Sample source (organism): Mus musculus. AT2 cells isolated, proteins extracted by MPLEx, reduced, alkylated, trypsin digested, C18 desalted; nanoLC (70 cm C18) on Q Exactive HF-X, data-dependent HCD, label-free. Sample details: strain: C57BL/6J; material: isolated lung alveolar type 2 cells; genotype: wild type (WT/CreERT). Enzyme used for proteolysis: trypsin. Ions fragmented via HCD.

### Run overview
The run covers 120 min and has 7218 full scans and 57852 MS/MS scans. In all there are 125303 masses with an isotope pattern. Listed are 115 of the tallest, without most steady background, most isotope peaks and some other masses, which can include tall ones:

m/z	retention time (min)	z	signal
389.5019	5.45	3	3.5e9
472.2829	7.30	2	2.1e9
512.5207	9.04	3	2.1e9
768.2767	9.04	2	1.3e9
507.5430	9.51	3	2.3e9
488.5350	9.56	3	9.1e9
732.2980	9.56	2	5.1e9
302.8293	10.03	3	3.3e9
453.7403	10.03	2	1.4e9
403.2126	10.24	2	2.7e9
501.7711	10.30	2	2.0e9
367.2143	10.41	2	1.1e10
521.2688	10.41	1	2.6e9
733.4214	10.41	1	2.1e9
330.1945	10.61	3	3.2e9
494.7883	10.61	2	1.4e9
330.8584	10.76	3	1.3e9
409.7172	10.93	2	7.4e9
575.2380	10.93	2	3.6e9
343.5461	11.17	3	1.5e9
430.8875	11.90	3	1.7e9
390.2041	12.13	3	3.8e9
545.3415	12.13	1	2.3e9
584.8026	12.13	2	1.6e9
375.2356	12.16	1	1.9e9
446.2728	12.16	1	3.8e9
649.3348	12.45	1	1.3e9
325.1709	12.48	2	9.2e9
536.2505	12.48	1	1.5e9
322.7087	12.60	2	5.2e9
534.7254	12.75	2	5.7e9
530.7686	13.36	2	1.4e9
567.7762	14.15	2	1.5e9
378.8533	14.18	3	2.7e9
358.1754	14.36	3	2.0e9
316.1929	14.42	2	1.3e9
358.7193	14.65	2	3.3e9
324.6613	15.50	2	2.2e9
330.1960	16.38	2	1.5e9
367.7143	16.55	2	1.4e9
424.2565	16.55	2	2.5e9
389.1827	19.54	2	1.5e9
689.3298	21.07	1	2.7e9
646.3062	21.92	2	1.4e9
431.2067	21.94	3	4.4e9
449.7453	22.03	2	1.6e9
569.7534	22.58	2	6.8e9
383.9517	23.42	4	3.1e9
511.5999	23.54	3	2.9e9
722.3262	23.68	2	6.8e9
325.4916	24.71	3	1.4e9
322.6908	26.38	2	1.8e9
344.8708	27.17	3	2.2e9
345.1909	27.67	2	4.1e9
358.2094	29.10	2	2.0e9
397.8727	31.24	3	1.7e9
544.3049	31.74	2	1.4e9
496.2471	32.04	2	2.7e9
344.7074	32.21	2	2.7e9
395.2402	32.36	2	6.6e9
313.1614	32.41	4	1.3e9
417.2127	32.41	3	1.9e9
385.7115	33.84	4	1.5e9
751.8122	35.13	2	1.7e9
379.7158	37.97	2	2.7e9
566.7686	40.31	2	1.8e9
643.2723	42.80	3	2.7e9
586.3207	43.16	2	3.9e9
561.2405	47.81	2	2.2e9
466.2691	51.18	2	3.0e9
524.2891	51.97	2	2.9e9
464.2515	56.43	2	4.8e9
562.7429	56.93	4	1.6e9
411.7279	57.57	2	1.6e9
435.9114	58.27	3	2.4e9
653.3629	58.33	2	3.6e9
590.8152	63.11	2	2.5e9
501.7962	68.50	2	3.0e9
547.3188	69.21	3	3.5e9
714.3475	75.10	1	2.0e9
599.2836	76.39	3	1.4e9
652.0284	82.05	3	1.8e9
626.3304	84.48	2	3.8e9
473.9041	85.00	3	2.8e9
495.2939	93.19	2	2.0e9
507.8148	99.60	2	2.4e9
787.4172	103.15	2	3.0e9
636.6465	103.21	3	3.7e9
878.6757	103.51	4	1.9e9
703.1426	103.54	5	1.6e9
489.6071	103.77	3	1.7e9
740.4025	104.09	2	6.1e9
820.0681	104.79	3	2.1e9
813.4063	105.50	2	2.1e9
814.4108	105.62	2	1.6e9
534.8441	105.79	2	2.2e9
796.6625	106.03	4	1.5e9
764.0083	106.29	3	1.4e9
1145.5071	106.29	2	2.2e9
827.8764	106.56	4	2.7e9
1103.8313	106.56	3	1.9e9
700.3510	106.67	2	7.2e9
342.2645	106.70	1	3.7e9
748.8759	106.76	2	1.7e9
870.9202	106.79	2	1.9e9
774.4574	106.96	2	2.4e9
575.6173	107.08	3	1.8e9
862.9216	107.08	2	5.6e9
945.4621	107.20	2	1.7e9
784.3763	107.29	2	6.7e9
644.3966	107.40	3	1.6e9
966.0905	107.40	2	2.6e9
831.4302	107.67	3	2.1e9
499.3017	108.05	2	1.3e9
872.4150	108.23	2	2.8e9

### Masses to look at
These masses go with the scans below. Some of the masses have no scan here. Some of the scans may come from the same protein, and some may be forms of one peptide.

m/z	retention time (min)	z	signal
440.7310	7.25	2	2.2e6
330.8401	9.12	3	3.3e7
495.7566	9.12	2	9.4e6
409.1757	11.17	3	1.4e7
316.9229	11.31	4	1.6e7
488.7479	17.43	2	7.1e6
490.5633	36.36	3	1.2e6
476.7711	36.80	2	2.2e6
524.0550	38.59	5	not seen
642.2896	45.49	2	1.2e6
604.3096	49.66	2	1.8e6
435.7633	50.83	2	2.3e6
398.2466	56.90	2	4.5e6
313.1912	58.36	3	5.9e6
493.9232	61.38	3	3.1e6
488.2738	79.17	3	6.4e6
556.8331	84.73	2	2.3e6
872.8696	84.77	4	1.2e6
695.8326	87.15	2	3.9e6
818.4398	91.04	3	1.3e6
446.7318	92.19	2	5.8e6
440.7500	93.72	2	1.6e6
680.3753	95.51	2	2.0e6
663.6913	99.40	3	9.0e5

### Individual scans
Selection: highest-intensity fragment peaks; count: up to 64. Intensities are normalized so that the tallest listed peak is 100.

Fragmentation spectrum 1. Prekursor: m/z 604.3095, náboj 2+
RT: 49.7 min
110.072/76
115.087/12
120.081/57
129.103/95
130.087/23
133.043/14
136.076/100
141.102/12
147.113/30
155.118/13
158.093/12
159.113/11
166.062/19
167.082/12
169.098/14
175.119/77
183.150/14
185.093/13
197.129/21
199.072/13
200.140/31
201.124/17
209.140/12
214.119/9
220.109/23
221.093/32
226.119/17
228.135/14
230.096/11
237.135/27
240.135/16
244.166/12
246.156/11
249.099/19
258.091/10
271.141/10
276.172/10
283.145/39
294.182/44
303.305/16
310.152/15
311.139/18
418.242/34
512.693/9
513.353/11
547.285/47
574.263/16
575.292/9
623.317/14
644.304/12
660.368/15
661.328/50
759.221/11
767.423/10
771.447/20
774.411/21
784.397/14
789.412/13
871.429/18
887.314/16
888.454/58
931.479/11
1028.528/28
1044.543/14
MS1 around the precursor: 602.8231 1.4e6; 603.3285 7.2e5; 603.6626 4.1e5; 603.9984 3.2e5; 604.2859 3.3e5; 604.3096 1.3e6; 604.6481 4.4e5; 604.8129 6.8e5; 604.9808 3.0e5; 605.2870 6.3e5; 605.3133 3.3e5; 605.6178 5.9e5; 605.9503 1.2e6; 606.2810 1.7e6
Match: YGVNLNEATAR
Confidence: near certain
Other contenders: -
Source protein: Ankyrin repeat domain-containing protein 45 (Ankrd45, Q810N6)
Annotated peaks: immonium Y 136.076; y1 175.119; y8 888.454; b6 661.328; b5 547.285; y4 418.242; b2 221.093; y7 774.411; y8-NH3 871.429; y10 1044.543; y1-NH3 158.093; b6-NH3 644.304; y2 246.156; internal GVN 271.141

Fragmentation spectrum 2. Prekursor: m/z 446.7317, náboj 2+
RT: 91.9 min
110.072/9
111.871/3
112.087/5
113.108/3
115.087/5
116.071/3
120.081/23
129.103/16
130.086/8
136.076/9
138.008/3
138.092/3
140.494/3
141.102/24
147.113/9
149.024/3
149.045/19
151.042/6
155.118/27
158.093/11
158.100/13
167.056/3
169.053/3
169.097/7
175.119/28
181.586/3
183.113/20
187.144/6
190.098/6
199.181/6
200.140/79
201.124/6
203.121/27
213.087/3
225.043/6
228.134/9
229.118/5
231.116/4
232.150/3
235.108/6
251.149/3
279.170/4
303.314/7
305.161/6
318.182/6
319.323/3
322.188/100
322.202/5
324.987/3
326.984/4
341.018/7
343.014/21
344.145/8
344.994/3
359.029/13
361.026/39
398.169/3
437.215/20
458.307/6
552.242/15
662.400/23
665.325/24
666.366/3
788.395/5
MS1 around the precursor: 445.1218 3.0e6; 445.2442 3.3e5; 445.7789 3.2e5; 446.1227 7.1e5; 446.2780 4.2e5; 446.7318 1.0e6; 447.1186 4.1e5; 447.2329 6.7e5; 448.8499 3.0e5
Match: NILDDFR
Confidence: very likely
Other contenders: -
Source protein: Dolichyl-diphosphooligosaccharide--protein glycosyltransferase subunit STT3B (Stt3b, Q3TDQ1)
Annotated peaks: y2 322.188; a2 200.140; y1 175.119; y5 665.325; immonium F 120.081; y3 437.215; y4 552.242; y1-NH3 158.093; b2 228.134; internal LDD 344.145; internal LD-CO 201.124; y2-NH3 305.161; immonium R-NH3 112.087; internal LD 229.118

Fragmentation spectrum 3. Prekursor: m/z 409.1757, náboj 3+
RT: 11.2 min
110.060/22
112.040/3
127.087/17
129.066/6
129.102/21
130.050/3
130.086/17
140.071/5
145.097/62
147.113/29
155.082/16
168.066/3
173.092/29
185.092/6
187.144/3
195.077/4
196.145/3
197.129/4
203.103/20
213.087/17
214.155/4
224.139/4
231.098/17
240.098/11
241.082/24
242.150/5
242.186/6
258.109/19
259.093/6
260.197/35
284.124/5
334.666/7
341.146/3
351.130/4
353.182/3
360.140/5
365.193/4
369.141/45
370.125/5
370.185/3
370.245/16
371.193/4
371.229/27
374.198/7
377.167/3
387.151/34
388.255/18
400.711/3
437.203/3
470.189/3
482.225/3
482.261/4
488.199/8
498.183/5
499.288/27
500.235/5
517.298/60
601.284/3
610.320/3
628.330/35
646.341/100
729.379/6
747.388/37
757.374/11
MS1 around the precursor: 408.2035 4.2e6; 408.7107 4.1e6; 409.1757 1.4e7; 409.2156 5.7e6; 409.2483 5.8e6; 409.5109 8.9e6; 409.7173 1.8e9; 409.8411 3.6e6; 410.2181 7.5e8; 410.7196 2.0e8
Match: not identified

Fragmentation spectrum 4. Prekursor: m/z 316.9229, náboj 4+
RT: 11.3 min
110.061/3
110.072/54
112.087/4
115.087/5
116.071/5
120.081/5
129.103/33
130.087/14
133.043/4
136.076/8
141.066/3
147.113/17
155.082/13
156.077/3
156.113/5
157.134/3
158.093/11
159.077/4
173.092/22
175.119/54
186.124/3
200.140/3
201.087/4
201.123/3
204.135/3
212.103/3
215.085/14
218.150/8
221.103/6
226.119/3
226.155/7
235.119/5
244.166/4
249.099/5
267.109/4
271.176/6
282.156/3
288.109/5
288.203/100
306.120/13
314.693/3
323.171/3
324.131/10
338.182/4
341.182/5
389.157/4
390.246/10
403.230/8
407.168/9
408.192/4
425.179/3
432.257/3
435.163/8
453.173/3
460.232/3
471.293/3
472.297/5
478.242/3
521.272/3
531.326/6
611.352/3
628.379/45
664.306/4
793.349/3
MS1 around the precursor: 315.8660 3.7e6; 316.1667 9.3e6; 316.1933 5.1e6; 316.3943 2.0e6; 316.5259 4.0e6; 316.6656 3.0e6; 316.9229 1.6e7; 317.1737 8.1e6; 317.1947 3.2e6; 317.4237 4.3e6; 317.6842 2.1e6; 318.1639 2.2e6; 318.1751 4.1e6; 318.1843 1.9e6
Match: IAEGEHPKDIR
Confidence: near certain
Other contenders: -
Source protein: Dolichyl-diphosphooligosaccharide--protein glycosyltransferase subunit STT3B (Stt3b, Q3TDQ1)
Annotated peaks: y2 288.203; immonium H 110.072; y1 175.119; y5 628.379; internal AE-CO 173.092; internal GEH-H2O 306.120; y1-NH3 158.093; internal GEH 324.131; y3 403.230; internal PK 226.155; y2-NH3 271.176; y4 531.326; internal PKD 341.182; internal HP 235.119; internal EH-H2O 249.099; internal AE 201.087; internal EH 267.109; immonium R-NH3 112.087; y5++ 314.693; y5-NH3 611.352; a2 157.134; internal HPKD 478.242; internal EGEH 453.173

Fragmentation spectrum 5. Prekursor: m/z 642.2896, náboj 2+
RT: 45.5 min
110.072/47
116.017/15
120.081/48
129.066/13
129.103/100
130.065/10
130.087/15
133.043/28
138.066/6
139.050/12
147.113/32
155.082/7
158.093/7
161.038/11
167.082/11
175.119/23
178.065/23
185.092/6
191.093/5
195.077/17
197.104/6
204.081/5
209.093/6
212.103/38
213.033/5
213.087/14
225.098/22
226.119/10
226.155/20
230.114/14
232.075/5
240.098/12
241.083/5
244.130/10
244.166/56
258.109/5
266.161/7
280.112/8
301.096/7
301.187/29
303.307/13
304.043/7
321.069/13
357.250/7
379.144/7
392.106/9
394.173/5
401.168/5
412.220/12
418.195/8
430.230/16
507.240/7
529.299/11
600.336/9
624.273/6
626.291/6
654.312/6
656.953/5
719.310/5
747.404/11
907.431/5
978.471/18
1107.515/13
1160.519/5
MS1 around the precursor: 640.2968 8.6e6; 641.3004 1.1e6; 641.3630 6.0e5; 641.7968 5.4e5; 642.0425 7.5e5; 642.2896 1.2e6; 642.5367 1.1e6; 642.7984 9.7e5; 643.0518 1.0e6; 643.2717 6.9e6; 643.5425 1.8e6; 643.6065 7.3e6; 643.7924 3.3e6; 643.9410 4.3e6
Match: none found
Seems to contain ions of: C(cam)C(cam)AADDKEAC(cam)FAVEGPK, charge 3, m/z 643.27; its peaks: y1 147.113; y2 244.166; y3 301.187; b2 321.069; b3 392.106; y4 430.230; y5 529.299; y6 600.336; y7 747.404; y8 907.431; y9 978.471; y10 1107.515

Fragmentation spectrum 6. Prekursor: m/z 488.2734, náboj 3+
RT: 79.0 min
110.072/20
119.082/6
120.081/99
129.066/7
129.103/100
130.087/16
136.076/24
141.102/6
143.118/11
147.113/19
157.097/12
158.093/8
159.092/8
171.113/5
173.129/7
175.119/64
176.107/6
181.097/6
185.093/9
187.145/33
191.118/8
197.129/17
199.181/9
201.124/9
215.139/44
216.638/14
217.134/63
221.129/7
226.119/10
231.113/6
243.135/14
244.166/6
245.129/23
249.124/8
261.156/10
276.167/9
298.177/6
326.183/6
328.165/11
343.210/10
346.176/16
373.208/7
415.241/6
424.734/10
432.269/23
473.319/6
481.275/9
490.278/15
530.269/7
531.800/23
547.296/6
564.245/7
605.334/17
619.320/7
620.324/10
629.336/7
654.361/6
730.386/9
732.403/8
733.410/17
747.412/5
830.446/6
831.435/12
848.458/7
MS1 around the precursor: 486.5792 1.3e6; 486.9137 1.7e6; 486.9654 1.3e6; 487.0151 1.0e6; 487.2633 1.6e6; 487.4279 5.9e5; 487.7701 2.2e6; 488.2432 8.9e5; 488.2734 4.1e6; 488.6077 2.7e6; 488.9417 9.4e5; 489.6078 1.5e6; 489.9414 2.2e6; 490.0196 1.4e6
Match: GVPFTLTTVDTRR
Confidence: near certain
Other contenders: -
Source protein: Chloride intracellular channel protein 3 (Clic3, Q9D7P7)
Annotated peaks: a2 129.103; immonium F 120.081; y1 175.119; internal PF-CO 217.134; internal TL 215.139; internal TL-CO 187.145; internal PF 245.129; y3 432.269; y9++ 531.800; internal VP 197.129; y10++ 605.334; internal PFT 346.176; y3++ 216.638; y7-NH3 831.435; b2 157.097; internal PFT-H2O 328.165; y7++ 424.734; internal TV 201.124; y8++ 481.275; y6-NH3 730.386; y1-NH3 158.093; internal FT 249.124; y5-NH3 629.336; y4-NH3 530.269; internal TV-CO 173.129; internal FT-CO 221.129; y7 848.458; y7-H2O 830.446; y4 547.296; internal FT-H2O 231.113; y3-NH3 415.241; y6 747.412

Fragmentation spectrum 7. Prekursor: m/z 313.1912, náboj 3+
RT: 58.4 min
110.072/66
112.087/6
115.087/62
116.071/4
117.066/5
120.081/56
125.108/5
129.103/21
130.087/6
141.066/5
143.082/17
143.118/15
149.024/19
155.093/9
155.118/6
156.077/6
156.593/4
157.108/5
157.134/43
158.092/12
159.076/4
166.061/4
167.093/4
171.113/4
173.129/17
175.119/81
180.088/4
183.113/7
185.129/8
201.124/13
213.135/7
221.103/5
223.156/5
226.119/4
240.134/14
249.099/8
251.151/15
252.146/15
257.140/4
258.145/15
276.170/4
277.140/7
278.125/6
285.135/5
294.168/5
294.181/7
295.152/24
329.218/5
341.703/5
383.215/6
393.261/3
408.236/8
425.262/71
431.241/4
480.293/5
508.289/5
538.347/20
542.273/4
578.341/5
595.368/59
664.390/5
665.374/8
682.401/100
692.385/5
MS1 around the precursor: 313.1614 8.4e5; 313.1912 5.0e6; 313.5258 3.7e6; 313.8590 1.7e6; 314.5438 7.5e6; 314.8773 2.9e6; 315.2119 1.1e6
Match: AALSGLLHR
Confidence: near certain
Other contenders: -
Source protein: Trifunctional enzyme subunit beta, mitochondrial (Hadhb, Q99JY0)
Annotated peaks: y6 682.401; y1 175.119; y3 425.262; immonium H 110.072; a2 115.087; y5 595.368; internal AL-CO 157.134; y2-NH3 295.152; y4 538.347; internal LS-CO 173.129; b2 143.082; internal LH 251.151; internal GL-CO 143.118; internal LSG 258.145; internal LSG-H2O 240.134; internal LS 201.124; y1-NH3 158.092; y6-NH3 665.374; y3-NH3 408.236; internal AL 185.129; internal LS-H2O 183.113; y3++ 213.135; immonium R-NH3 112.087; y5-NH3 578.341; y6++ 341.703; y2-H2O 294.168; y6-H2O 664.390; y1-H2O 157.108; internal LH-CO 223.156; y2++ 156.593; internal GL 171.113

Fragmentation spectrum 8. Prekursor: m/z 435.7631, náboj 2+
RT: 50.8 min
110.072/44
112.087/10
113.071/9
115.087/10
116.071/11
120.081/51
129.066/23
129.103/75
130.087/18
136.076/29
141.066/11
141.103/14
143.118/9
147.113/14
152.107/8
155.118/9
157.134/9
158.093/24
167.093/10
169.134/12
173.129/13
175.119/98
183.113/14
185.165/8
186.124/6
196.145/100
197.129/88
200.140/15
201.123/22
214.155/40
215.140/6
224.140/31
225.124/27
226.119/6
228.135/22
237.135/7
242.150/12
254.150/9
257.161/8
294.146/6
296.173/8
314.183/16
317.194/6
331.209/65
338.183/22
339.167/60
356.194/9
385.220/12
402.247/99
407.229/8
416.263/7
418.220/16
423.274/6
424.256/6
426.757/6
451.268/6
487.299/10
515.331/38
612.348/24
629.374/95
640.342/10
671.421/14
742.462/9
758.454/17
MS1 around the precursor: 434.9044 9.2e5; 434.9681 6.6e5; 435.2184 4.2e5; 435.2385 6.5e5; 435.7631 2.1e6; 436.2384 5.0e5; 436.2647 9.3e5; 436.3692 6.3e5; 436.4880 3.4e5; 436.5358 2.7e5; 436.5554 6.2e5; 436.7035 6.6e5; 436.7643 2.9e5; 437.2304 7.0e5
Match: QLNLAGVR
Confidence: near certain
Other contenders: -
Source protein: NLR family member X1 (Nlrx1, Q3TL44)
Annotated peaks: y4 402.247; y1 175.119; y6 629.374; y3 331.209; b3-NH3 339.167; a2 214.155; y5 515.331; b2-H2O 224.140; b2-NH3 225.124; y1-NH3 158.093; y6-NH3 612.348; internal AG 129.066; b3-H2O 338.183; internal LN 228.135; y3-NH3 314.183; internal LN-CO 200.140; b2 242.150; y4-NH3 385.220; immonium R-NH3 112.087; y7 742.462; b3 356.194; y2-NH3 257.161; precursor-H2O++ 426.757; b4-H2O 451.268

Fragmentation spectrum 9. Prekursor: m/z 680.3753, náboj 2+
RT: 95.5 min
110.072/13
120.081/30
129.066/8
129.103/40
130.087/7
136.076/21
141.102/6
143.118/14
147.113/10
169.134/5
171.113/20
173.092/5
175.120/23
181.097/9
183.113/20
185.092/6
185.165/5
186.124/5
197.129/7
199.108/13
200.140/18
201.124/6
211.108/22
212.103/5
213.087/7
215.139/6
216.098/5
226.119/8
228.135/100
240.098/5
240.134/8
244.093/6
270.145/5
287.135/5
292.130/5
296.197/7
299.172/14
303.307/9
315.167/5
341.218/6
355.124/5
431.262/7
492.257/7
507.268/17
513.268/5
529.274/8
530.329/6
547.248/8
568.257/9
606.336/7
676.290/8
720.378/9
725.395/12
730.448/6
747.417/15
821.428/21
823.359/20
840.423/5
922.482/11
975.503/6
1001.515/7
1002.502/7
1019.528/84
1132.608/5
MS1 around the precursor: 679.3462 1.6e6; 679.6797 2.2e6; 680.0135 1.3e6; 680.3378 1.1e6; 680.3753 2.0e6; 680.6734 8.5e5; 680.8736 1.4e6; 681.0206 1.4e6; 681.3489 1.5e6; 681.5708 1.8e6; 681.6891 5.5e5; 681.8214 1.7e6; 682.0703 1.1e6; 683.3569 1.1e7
Match: LNIPTTNVFANR
Confidence: near certain
Other contenders: -
Source protein: Phosphoserine phosphatase (Psph, Q99LS3)
Annotated peaks: b2 228.135; y9 1019.528; immonium F 120.081; y1 175.120; b2-NH3 211.108; y7 821.428; internal PT-CO 171.113; a2 200.140; y4 507.268; internal PT 199.108; y8 922.482; internal PT-H2O 181.097; y6 720.378; y5 606.336; y9-NH3 1002.502; y9-H2O 1001.515; b3 341.218; internal PTTNV 513.268; internal TNV 315.167; internal TN 216.098; y10 1132.608

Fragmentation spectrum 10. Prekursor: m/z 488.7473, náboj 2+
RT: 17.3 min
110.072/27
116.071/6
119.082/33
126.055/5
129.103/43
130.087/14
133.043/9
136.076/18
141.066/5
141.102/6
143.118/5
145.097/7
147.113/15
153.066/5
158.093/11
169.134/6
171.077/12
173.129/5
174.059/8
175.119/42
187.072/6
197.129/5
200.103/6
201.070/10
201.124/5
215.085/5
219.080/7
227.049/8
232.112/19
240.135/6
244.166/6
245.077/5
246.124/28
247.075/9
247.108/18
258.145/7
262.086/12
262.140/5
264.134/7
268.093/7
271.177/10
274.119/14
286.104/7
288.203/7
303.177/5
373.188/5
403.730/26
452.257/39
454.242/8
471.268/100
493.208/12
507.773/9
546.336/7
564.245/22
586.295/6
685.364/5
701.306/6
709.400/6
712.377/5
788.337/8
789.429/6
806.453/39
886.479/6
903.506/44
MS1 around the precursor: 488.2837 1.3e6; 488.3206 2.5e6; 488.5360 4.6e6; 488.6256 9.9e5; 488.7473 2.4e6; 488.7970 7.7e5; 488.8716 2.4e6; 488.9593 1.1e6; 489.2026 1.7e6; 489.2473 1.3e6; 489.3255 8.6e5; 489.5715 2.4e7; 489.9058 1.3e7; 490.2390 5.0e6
Match: QYVDPAQR
Confidence: near certain
Other contenders: -
Source protein: Methyltransferase-like 26 (Mettl26, Q9DCS2)
Annotated peaks: y4 471.268; y1 175.119; immonium Y 136.076; b2-H2O 274.119; y1-NH3 158.093; y4-NH3 454.242; a2 264.134; y5 586.295; y6 685.364; y2 303.177; b3-H2O 373.188

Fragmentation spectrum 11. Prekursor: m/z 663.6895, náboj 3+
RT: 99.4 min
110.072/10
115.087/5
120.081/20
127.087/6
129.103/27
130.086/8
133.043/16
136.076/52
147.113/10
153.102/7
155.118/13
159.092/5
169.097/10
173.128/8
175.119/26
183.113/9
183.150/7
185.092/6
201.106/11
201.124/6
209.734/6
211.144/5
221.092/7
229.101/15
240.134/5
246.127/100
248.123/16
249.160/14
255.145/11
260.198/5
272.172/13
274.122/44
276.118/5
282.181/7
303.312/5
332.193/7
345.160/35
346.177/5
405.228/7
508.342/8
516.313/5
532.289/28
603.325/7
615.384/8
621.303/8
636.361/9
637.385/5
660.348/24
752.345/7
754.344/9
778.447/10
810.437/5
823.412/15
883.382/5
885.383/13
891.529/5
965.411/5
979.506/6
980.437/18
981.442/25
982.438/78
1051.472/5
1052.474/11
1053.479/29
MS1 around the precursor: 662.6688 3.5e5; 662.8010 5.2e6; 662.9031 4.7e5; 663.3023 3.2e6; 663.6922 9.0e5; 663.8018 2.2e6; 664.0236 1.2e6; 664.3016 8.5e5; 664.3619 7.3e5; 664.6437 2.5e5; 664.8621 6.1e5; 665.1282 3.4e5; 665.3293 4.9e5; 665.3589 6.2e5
Match: LPALSSPSGVTGVYGAPYPR
Confidence: near certain
Other contenders: -
Source protein: Doublecortin domain containing 2b (Dcdc2b, F7BCK0)
Annotated peaks: immonium Y 136.076; y4 532.289; y1 175.119; y6 660.348; y7 823.412; y2 272.172; y2-NH3 255.145; y5 603.325; b3 282.181; a2 183.150; y9 979.506; b2 211.144; b9 810.437
Probable co-eluting peptide: C(cam)LAPMMSEVMR, charge 2, m/z 662.80; its peaks: b2 274.122; b3 345.160; y3 405.228; y5 621.303; y6 752.345; y7 883.382; y8 980.437; y9 1051.472

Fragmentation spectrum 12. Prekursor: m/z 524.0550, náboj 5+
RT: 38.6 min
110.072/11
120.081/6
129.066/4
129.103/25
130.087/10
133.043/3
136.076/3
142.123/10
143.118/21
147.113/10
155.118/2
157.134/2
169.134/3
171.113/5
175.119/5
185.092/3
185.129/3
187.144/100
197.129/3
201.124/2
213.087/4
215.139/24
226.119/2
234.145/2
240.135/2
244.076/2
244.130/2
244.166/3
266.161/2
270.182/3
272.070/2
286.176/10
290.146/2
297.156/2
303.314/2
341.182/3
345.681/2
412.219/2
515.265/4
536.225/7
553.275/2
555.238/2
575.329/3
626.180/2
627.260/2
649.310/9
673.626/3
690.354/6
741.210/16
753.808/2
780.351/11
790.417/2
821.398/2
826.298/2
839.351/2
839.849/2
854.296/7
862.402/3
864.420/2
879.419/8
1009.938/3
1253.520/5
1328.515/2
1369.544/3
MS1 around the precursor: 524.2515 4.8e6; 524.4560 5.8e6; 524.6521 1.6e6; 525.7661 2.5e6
Match: TITIAVPDKATHDGSSC(cam)GDDRNSAK
Confidence: very likely
Other contenders: -
Source protein: Lysosome-associated membrane glycoprotein 2 (Lamp2, P17047)
Annotated peaks: a2 187.144; y1-H2O 129.103; b2 215.139; internal AV-CO 143.118; immonium H 110.072; y1-NH3 130.087; internal TIA 286.176; y1 147.113; y15+++ 536.225; y6 690.354; internal AV 171.113; y12 1253.520; internal PD 213.087; internal PDK 341.182; y5 575.329; internal PD-CO 185.092; immonium C(cam) 133.043; b2-H2O 197.129; y8 862.402; internal IA 185.129; internal PDKA 412.219; y6++ 345.681; internal DK 244.130; internal IA-CO 157.134; y10++ 555.238; y16++ M+1 839.849; y12++ 627.260; y16++ 839.351; y2-NH3 201.124

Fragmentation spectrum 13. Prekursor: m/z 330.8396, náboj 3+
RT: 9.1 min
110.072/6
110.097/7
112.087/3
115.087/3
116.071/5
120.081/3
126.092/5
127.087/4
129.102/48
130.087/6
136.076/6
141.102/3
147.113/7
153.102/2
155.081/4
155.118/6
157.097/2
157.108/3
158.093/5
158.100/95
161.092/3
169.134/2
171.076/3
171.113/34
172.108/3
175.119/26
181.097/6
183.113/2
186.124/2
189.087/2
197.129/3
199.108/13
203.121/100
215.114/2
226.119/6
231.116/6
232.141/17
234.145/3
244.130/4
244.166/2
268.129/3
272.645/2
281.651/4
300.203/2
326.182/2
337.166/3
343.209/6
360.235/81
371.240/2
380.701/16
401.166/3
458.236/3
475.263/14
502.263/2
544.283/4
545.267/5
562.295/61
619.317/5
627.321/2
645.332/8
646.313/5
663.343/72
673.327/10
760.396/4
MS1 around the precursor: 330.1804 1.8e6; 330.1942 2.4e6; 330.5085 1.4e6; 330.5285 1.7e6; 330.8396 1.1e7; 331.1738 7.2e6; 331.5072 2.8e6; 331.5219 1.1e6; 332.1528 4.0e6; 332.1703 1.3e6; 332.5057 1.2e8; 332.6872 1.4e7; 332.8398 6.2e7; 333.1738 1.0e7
Match: MVPTSDKGR
Confidence: near certain
Other contenders: -
Source protein: Elongation factor 2 (Eef2, P58252)
Annotated peaks: a2 203.121; y3 360.235; y6 663.343; y5 562.295; internal PT-CO 171.113; y1 175.119; y2 232.141; y7++ 380.701; y4 475.263; internal PT 199.108; y6-H2O 645.332; internal PT-H2O 181.097; y3-NH3 343.209; b2 231.116; y6-NH3 646.313; y1-NH3 158.093; y5-NH3 545.267; y5++ 281.651; internal DK 244.130; y5-H2O 544.283; y7 760.396; internal PTSD 401.166; y3-NH3++ 172.108; immonium R-NH3 112.087; internal TS-CO 161.092; internal TS-H2O 171.076; y4-NH3 458.236; y1-H2O 157.108; internal VP 197.129; internal KG 186.124; y2-NH3 215.114; internal TS 189.087; y5-H2O++ 272.645; internal VP-CO 169.134

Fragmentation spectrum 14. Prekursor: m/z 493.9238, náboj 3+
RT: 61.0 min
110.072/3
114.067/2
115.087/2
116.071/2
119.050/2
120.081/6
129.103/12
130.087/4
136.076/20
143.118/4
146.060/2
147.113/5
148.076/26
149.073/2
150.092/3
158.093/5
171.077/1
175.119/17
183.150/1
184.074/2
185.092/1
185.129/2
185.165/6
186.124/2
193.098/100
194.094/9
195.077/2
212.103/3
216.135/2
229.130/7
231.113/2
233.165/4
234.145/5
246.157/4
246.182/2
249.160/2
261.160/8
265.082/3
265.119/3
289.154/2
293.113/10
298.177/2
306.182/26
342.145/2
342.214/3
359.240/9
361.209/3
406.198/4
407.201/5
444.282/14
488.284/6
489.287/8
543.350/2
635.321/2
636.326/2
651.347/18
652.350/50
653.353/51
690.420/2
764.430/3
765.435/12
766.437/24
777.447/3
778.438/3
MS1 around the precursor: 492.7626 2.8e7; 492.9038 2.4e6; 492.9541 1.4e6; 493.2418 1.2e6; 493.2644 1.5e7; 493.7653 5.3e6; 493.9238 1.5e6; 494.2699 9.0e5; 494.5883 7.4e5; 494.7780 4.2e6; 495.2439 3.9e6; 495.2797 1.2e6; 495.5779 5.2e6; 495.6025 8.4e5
Match: TSTSGGNPSFVPLSK picked at isotope +1
Confidence: very likely
Other contenders: -
Source protein: Napsin-A (Napsa, O09043)
Annotated peaks: y4 444.282; y1-H2O 129.103; immonium F 120.081; y2 234.145; y1 147.113; y1-NH3 130.087; y7 777.447; y5 543.350; y6 690.420; y2-H2O 216.135; b2-H2O 171.077

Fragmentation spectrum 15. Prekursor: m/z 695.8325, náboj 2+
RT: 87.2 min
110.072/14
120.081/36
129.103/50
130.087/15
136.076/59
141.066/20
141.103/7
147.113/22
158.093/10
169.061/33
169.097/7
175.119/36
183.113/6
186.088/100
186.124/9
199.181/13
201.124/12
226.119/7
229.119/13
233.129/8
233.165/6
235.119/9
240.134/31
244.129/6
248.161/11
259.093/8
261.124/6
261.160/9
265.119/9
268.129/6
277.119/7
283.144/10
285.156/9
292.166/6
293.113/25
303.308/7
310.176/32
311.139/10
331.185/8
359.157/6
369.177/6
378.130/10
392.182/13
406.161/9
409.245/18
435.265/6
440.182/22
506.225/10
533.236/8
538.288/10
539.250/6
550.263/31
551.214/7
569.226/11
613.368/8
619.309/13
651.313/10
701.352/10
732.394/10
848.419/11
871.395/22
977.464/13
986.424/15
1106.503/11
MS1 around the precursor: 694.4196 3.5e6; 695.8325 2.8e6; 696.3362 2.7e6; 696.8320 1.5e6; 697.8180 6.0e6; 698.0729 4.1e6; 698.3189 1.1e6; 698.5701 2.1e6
Match: ANVEEFYEVYK
Confidence: near certain
Other contenders: -
Source protein: Nucleoside diphosphate kinase homolog 7 (Nme7, Q9QXL8)
Annotated peaks: b2 186.088; immonium Y 136.076; y1-H2O 129.103; immonium F 120.081; b2-NH3 169.061; y2 310.176; internal YE 293.113; y1 147.113; internal EFY 440.182; y3 409.245; y1-NH3 130.087; internal YEV 392.182; y7 977.464; internal VE 229.119; internal VE-CO 201.124; y6 848.419; internal EEFY 569.226; y8 1106.503; internal FY 311.139; y5 701.352; a2 158.093; y10-H2O++ 651.313; y4 538.288; internal FY-CO 283.144; b3 285.156; internal EEF 406.161; internal YE-CO 265.119; internal EE 259.093; internal EF 277.119; b3-NH3 268.129; y2-H2O 292.166; internal FYEV 539.250

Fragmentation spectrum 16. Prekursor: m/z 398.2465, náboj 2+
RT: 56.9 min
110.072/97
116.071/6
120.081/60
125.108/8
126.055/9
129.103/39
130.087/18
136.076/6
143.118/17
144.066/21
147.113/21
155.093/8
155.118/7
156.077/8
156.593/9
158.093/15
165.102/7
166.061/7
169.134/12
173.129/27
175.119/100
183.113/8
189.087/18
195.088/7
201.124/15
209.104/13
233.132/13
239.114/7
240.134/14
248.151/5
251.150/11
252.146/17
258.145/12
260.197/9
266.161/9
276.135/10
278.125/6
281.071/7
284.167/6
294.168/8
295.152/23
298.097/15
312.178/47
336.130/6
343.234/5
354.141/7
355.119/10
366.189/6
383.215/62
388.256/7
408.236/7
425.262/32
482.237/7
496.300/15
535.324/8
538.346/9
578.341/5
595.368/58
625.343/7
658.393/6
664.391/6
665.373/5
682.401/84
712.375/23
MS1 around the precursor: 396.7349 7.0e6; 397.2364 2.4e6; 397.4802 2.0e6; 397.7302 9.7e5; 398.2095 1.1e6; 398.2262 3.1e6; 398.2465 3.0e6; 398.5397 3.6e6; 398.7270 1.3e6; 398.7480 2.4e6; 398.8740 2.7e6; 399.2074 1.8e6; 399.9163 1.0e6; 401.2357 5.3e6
Compared with scan 7, this peptide measures about 142.07 Da lighter. Recurring here: scan 7's y1, y3, y4, y5 and y6.
Match: LSGLLHR
Confidence: near certain
Other contenders: -
Source protein: Trifunctional enzyme subunit beta, mitochondrial (Hadhb, Q99JY0)
Annotated peaks: y1 175.119; immonium H 110.072; y6 682.401; y5 595.368; y2 312.178; y3 425.262; a2 173.129; y2-NH3 295.152; y1-NH3 158.093; b2 201.124; b3-H2O 240.134; b3 258.145; internal LH 251.150; y4 538.346; b2-H2O 183.113; y2-H2O 294.168; y3-NH3 408.236; y6-H2O 664.391; y5-NH3 578.341; y6-NH3 665.373

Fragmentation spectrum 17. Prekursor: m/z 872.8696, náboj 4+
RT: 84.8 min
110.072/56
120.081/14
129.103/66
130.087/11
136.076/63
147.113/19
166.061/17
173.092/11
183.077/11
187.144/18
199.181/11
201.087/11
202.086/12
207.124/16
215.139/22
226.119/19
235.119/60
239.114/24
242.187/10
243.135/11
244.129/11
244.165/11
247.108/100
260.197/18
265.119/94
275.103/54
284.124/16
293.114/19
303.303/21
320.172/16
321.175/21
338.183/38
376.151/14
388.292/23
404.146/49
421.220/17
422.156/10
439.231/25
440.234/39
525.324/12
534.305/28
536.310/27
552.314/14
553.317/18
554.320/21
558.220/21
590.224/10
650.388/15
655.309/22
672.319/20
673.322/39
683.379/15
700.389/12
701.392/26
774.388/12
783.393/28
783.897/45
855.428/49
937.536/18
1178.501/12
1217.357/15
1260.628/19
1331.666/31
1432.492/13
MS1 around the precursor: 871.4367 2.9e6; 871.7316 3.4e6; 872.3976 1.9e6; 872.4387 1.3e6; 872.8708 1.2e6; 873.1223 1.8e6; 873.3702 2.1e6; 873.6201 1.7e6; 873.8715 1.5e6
Match: unknown

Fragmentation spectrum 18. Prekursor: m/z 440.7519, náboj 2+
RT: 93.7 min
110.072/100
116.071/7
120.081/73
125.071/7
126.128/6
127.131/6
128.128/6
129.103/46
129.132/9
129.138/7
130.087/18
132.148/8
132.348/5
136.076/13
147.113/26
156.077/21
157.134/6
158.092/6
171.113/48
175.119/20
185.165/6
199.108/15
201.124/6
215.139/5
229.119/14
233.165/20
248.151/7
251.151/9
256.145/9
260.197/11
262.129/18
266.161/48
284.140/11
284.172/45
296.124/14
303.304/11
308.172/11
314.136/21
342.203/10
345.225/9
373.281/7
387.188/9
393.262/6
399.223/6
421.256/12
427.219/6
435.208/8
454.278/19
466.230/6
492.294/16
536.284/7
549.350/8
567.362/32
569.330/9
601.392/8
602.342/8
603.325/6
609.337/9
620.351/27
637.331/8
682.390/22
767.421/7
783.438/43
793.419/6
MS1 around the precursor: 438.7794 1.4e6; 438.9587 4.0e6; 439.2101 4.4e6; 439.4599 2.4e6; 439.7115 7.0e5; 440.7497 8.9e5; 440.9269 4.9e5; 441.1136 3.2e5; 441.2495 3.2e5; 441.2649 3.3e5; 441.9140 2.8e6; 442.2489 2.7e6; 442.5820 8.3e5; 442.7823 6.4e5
Match: PTVDLAHK
Confidence: long shot
Other contenders: LVAHDIGR (long shot)
Annotated peaks under the best match: immonium H 110.072; a2 171.113; y2-H2O 266.161; y1-H2O 129.103; y2 284.172; y7 783.438; y1 147.113; y6 682.390; y1-NH3 130.087; b2 199.108; internal VDLA 399.223

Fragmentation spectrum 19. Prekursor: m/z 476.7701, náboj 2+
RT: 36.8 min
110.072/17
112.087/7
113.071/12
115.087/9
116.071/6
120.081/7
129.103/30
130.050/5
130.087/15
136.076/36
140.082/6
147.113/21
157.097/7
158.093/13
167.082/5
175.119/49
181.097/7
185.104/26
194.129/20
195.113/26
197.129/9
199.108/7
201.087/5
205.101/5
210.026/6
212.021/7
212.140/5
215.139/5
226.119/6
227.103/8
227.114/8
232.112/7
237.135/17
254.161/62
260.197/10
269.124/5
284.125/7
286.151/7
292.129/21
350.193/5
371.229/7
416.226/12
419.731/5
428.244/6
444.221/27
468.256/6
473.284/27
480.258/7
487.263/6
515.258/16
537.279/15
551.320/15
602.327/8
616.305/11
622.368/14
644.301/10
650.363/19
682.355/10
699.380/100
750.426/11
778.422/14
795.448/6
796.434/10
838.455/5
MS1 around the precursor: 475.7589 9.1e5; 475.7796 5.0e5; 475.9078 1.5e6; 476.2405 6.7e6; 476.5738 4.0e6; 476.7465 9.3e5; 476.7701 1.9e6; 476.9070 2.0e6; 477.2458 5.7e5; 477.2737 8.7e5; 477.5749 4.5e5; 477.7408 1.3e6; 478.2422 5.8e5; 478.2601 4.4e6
Match: PRPEGLQR
Confidence: near certain
Other contenders: -
Source protein: Sepiapterin reductase (Spr, Q64105)
Annotated peaks: y6 699.380; b2 254.161; y1 175.119; y4 473.284; b6 650.363; b2-NH3 237.135; b5 537.279; a6 622.368; b7 778.422; y1-NH3 158.093; a7 750.426; y6-NH3 682.355; internal PE 227.103; y5 602.327; internal PEG 284.125; b4 480.258; y2-NH3 286.151; internal PE-CO 199.108; immonium R-NH3 112.087; y7++ 428.244; precursor-NH3++ 468.256; y7-NH3++ 419.731; y7-NH3 838.455; y6++ 350.193

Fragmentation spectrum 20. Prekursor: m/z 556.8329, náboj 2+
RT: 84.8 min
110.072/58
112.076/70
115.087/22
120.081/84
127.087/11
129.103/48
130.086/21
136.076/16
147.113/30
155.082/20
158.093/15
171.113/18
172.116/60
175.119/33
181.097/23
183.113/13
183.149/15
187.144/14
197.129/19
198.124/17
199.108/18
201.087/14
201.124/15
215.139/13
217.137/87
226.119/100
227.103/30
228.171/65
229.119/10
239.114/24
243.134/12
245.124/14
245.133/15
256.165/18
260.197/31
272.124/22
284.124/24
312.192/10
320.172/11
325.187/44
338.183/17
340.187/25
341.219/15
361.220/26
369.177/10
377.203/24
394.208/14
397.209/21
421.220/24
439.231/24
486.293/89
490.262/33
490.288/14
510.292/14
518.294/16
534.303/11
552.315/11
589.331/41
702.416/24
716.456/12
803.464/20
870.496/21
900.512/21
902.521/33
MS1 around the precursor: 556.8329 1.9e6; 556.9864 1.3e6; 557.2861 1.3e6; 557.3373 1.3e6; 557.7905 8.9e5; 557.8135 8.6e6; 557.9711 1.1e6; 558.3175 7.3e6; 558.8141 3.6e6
Match: LPGELLITEK
Confidence: very likely
Other contenders: -
Source protein: Myotubularin (Mtm1, Q9Z2C5)
Annotated peaks: y1-H2O 129.103; y8 902.521; y1 147.113; y3 377.203; b4 397.209; y1-NH3 130.086; a2 183.149; b5 510.292; y4 490.288; y6 716.456

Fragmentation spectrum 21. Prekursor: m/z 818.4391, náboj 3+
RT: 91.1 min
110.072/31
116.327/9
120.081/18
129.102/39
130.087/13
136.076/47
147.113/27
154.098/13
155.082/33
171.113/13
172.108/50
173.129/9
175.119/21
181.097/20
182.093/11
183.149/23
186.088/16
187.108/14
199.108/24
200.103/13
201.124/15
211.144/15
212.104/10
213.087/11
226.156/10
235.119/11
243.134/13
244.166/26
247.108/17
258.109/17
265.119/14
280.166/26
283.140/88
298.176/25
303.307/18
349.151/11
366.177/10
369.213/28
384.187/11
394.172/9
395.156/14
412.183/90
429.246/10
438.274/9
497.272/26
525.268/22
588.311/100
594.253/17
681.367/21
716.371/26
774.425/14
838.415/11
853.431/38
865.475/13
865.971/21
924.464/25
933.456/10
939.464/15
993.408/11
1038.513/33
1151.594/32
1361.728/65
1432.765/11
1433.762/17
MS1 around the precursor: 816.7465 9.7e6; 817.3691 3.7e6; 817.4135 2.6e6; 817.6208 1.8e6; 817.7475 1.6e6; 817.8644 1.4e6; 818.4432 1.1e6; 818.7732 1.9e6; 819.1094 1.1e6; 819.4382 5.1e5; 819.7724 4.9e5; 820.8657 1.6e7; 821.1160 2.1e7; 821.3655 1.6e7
Match: QAPGQELPTVAPILNAHQPSTQR
Confidence: near certain
Other contenders: -
Source protein: Integrin alpha-7 (Itga7, Q61738)
Annotated peaks: y5 588.311; internal PGQE 412.183; internal PGQ 283.140; y12 1361.728; a2 172.108; y7 853.431; y9 1038.513; y10 1151.594; immonium H 110.072; internal PTVA 369.213; internal PTV-H2O 280.166; y6 716.371; y8 924.464; internal PTV 298.176; internal PGQEL 525.268; y1 175.119; y16++ M+1 865.971; y12++ 681.367; b6-NH3 594.253; y13 M+1 1433.762; y16++ 865.475; b2 200.103; y13 1432.765; b2-H2O 182.093; internal PILN 438.274

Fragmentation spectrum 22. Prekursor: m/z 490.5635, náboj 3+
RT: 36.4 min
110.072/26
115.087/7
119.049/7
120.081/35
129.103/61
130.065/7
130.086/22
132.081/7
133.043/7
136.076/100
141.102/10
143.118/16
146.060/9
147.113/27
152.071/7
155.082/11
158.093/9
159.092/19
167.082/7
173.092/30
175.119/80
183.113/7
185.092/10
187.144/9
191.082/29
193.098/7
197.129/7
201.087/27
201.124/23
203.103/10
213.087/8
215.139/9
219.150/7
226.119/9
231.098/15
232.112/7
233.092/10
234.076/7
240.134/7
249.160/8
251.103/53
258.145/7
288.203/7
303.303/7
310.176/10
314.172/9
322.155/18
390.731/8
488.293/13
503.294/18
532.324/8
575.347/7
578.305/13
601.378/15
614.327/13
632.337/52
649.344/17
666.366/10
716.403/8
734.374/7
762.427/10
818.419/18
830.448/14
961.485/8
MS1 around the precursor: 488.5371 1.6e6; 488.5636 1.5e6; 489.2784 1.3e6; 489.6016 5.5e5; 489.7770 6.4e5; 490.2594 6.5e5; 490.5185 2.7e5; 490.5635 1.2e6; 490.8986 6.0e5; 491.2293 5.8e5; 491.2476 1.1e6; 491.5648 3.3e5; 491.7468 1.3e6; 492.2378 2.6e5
Match: DYTEMNDLQK(cam)R
Confidence: likely
Other contenders: -
Source protein: Glutathione peroxidase 1 (Gpx1, P11352), if the peptide is right
Annotated peaks: immonium Y 136.076; y1 175.119; a2 251.103; y4 601.378; y6 830.448; y3 488.293; y1-NH3 158.093; y5 716.403; y7 961.485

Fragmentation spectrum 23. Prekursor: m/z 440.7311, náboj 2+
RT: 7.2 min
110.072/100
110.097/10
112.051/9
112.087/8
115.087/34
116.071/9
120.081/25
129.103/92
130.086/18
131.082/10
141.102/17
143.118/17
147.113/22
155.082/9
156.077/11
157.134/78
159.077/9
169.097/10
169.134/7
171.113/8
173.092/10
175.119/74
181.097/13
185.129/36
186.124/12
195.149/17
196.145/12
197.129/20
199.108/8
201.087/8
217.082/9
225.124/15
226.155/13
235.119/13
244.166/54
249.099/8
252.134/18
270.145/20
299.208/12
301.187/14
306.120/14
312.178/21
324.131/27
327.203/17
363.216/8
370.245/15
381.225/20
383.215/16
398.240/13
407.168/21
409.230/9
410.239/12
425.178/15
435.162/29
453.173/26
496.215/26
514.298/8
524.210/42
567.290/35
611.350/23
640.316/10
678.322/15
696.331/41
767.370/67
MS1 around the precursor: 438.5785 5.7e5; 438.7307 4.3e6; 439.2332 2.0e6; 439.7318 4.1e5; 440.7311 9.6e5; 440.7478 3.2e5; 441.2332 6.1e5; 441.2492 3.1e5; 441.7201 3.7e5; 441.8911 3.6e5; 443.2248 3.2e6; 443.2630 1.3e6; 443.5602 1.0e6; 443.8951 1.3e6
Match: IAEGEHPK
Confidence: near certain
Other contenders: -
Source protein: Dolichyl-diphosphooligosaccharide--protein glycosyltransferase subunit STT3B (Stt3b, Q3TDQ1)
Annotated peaks: immonium H 110.072; y1-H2O 129.103; a2 157.134; y7 767.370; y2 244.166; y6 696.331; b2 185.129; y5 567.290; internal GEH 324.131; internal EGEH 453.173; y1 147.113; y3 381.225; y1-NH3 130.086; y6-H2O 678.322; internal GEH-H2O 306.120; y2-H2O 226.155; y3-H2O 363.216

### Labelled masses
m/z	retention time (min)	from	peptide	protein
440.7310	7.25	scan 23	IAEGEHPK	Stt3b
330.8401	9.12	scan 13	MVPTSDKGR	Eef2
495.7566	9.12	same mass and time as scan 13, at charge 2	MVPTSDKGR	Eef2
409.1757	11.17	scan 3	unknown	-
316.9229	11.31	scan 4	IAEGEHPKDIR	Stt3b
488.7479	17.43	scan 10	QYVDPAQR	Mettl26
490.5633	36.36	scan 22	DYTEMNDLQK(cam)R (uncertain)	Gpx1, if the peptide is right
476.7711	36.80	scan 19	PRPEGLQR	Spr
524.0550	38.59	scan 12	TITIAVPDKATHDGSSC(cam)GDDRNSAK	Lamp2
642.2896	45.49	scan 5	unknown	-
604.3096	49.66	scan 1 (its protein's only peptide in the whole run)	YGVNLNEATAR	Ankrd45 (rests on one peptide)
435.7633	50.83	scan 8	QLNLAGVR	Nlrx1
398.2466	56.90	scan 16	LSGLLHR	Hadhb
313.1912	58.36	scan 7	AALSGLLHR	Hadhb
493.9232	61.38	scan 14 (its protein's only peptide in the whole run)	TSTSGGNPSFVPLSK picked at isotope +1	Napsa (rests on one peptide)
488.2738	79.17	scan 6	GVPFTLTTVDTRR	Clic3
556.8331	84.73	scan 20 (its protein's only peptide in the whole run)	LPGELLITEK	Mtm1 (rests on one peptide)
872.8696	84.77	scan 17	unknown	-
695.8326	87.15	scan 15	ANVEEFYEVYK	Nme7
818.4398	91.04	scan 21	QAPGQELPTVAPILNAHQPSTQR	Itga7
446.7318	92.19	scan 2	NILDDFR	Stt3b
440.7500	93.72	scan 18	PTVDLAHK (only a guess)	-
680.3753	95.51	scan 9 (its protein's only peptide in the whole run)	LNIPTTNVFANR	Psph (rests on one peptide)
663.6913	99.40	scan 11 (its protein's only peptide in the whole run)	LPALSSPSGVTGVYGAPYPR	Dcdc2b (rests on one peptide)

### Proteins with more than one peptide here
- Scans 2, 4 and 23: 3 peptides of Dolichyl-diphosphooligosaccharide--protein glycosyltransferase subunit STT3B (Stt3b, Q3TDQ1). These scans cover residues 576-582 and 678-688 of its 823 residues.
- Scans 7 and 16: 2 peptides of Trifunctional enzyme subunit beta, mitochondrial (Hadhb, Q99JY0). These scans cover residues 83-91 of its 475 residues.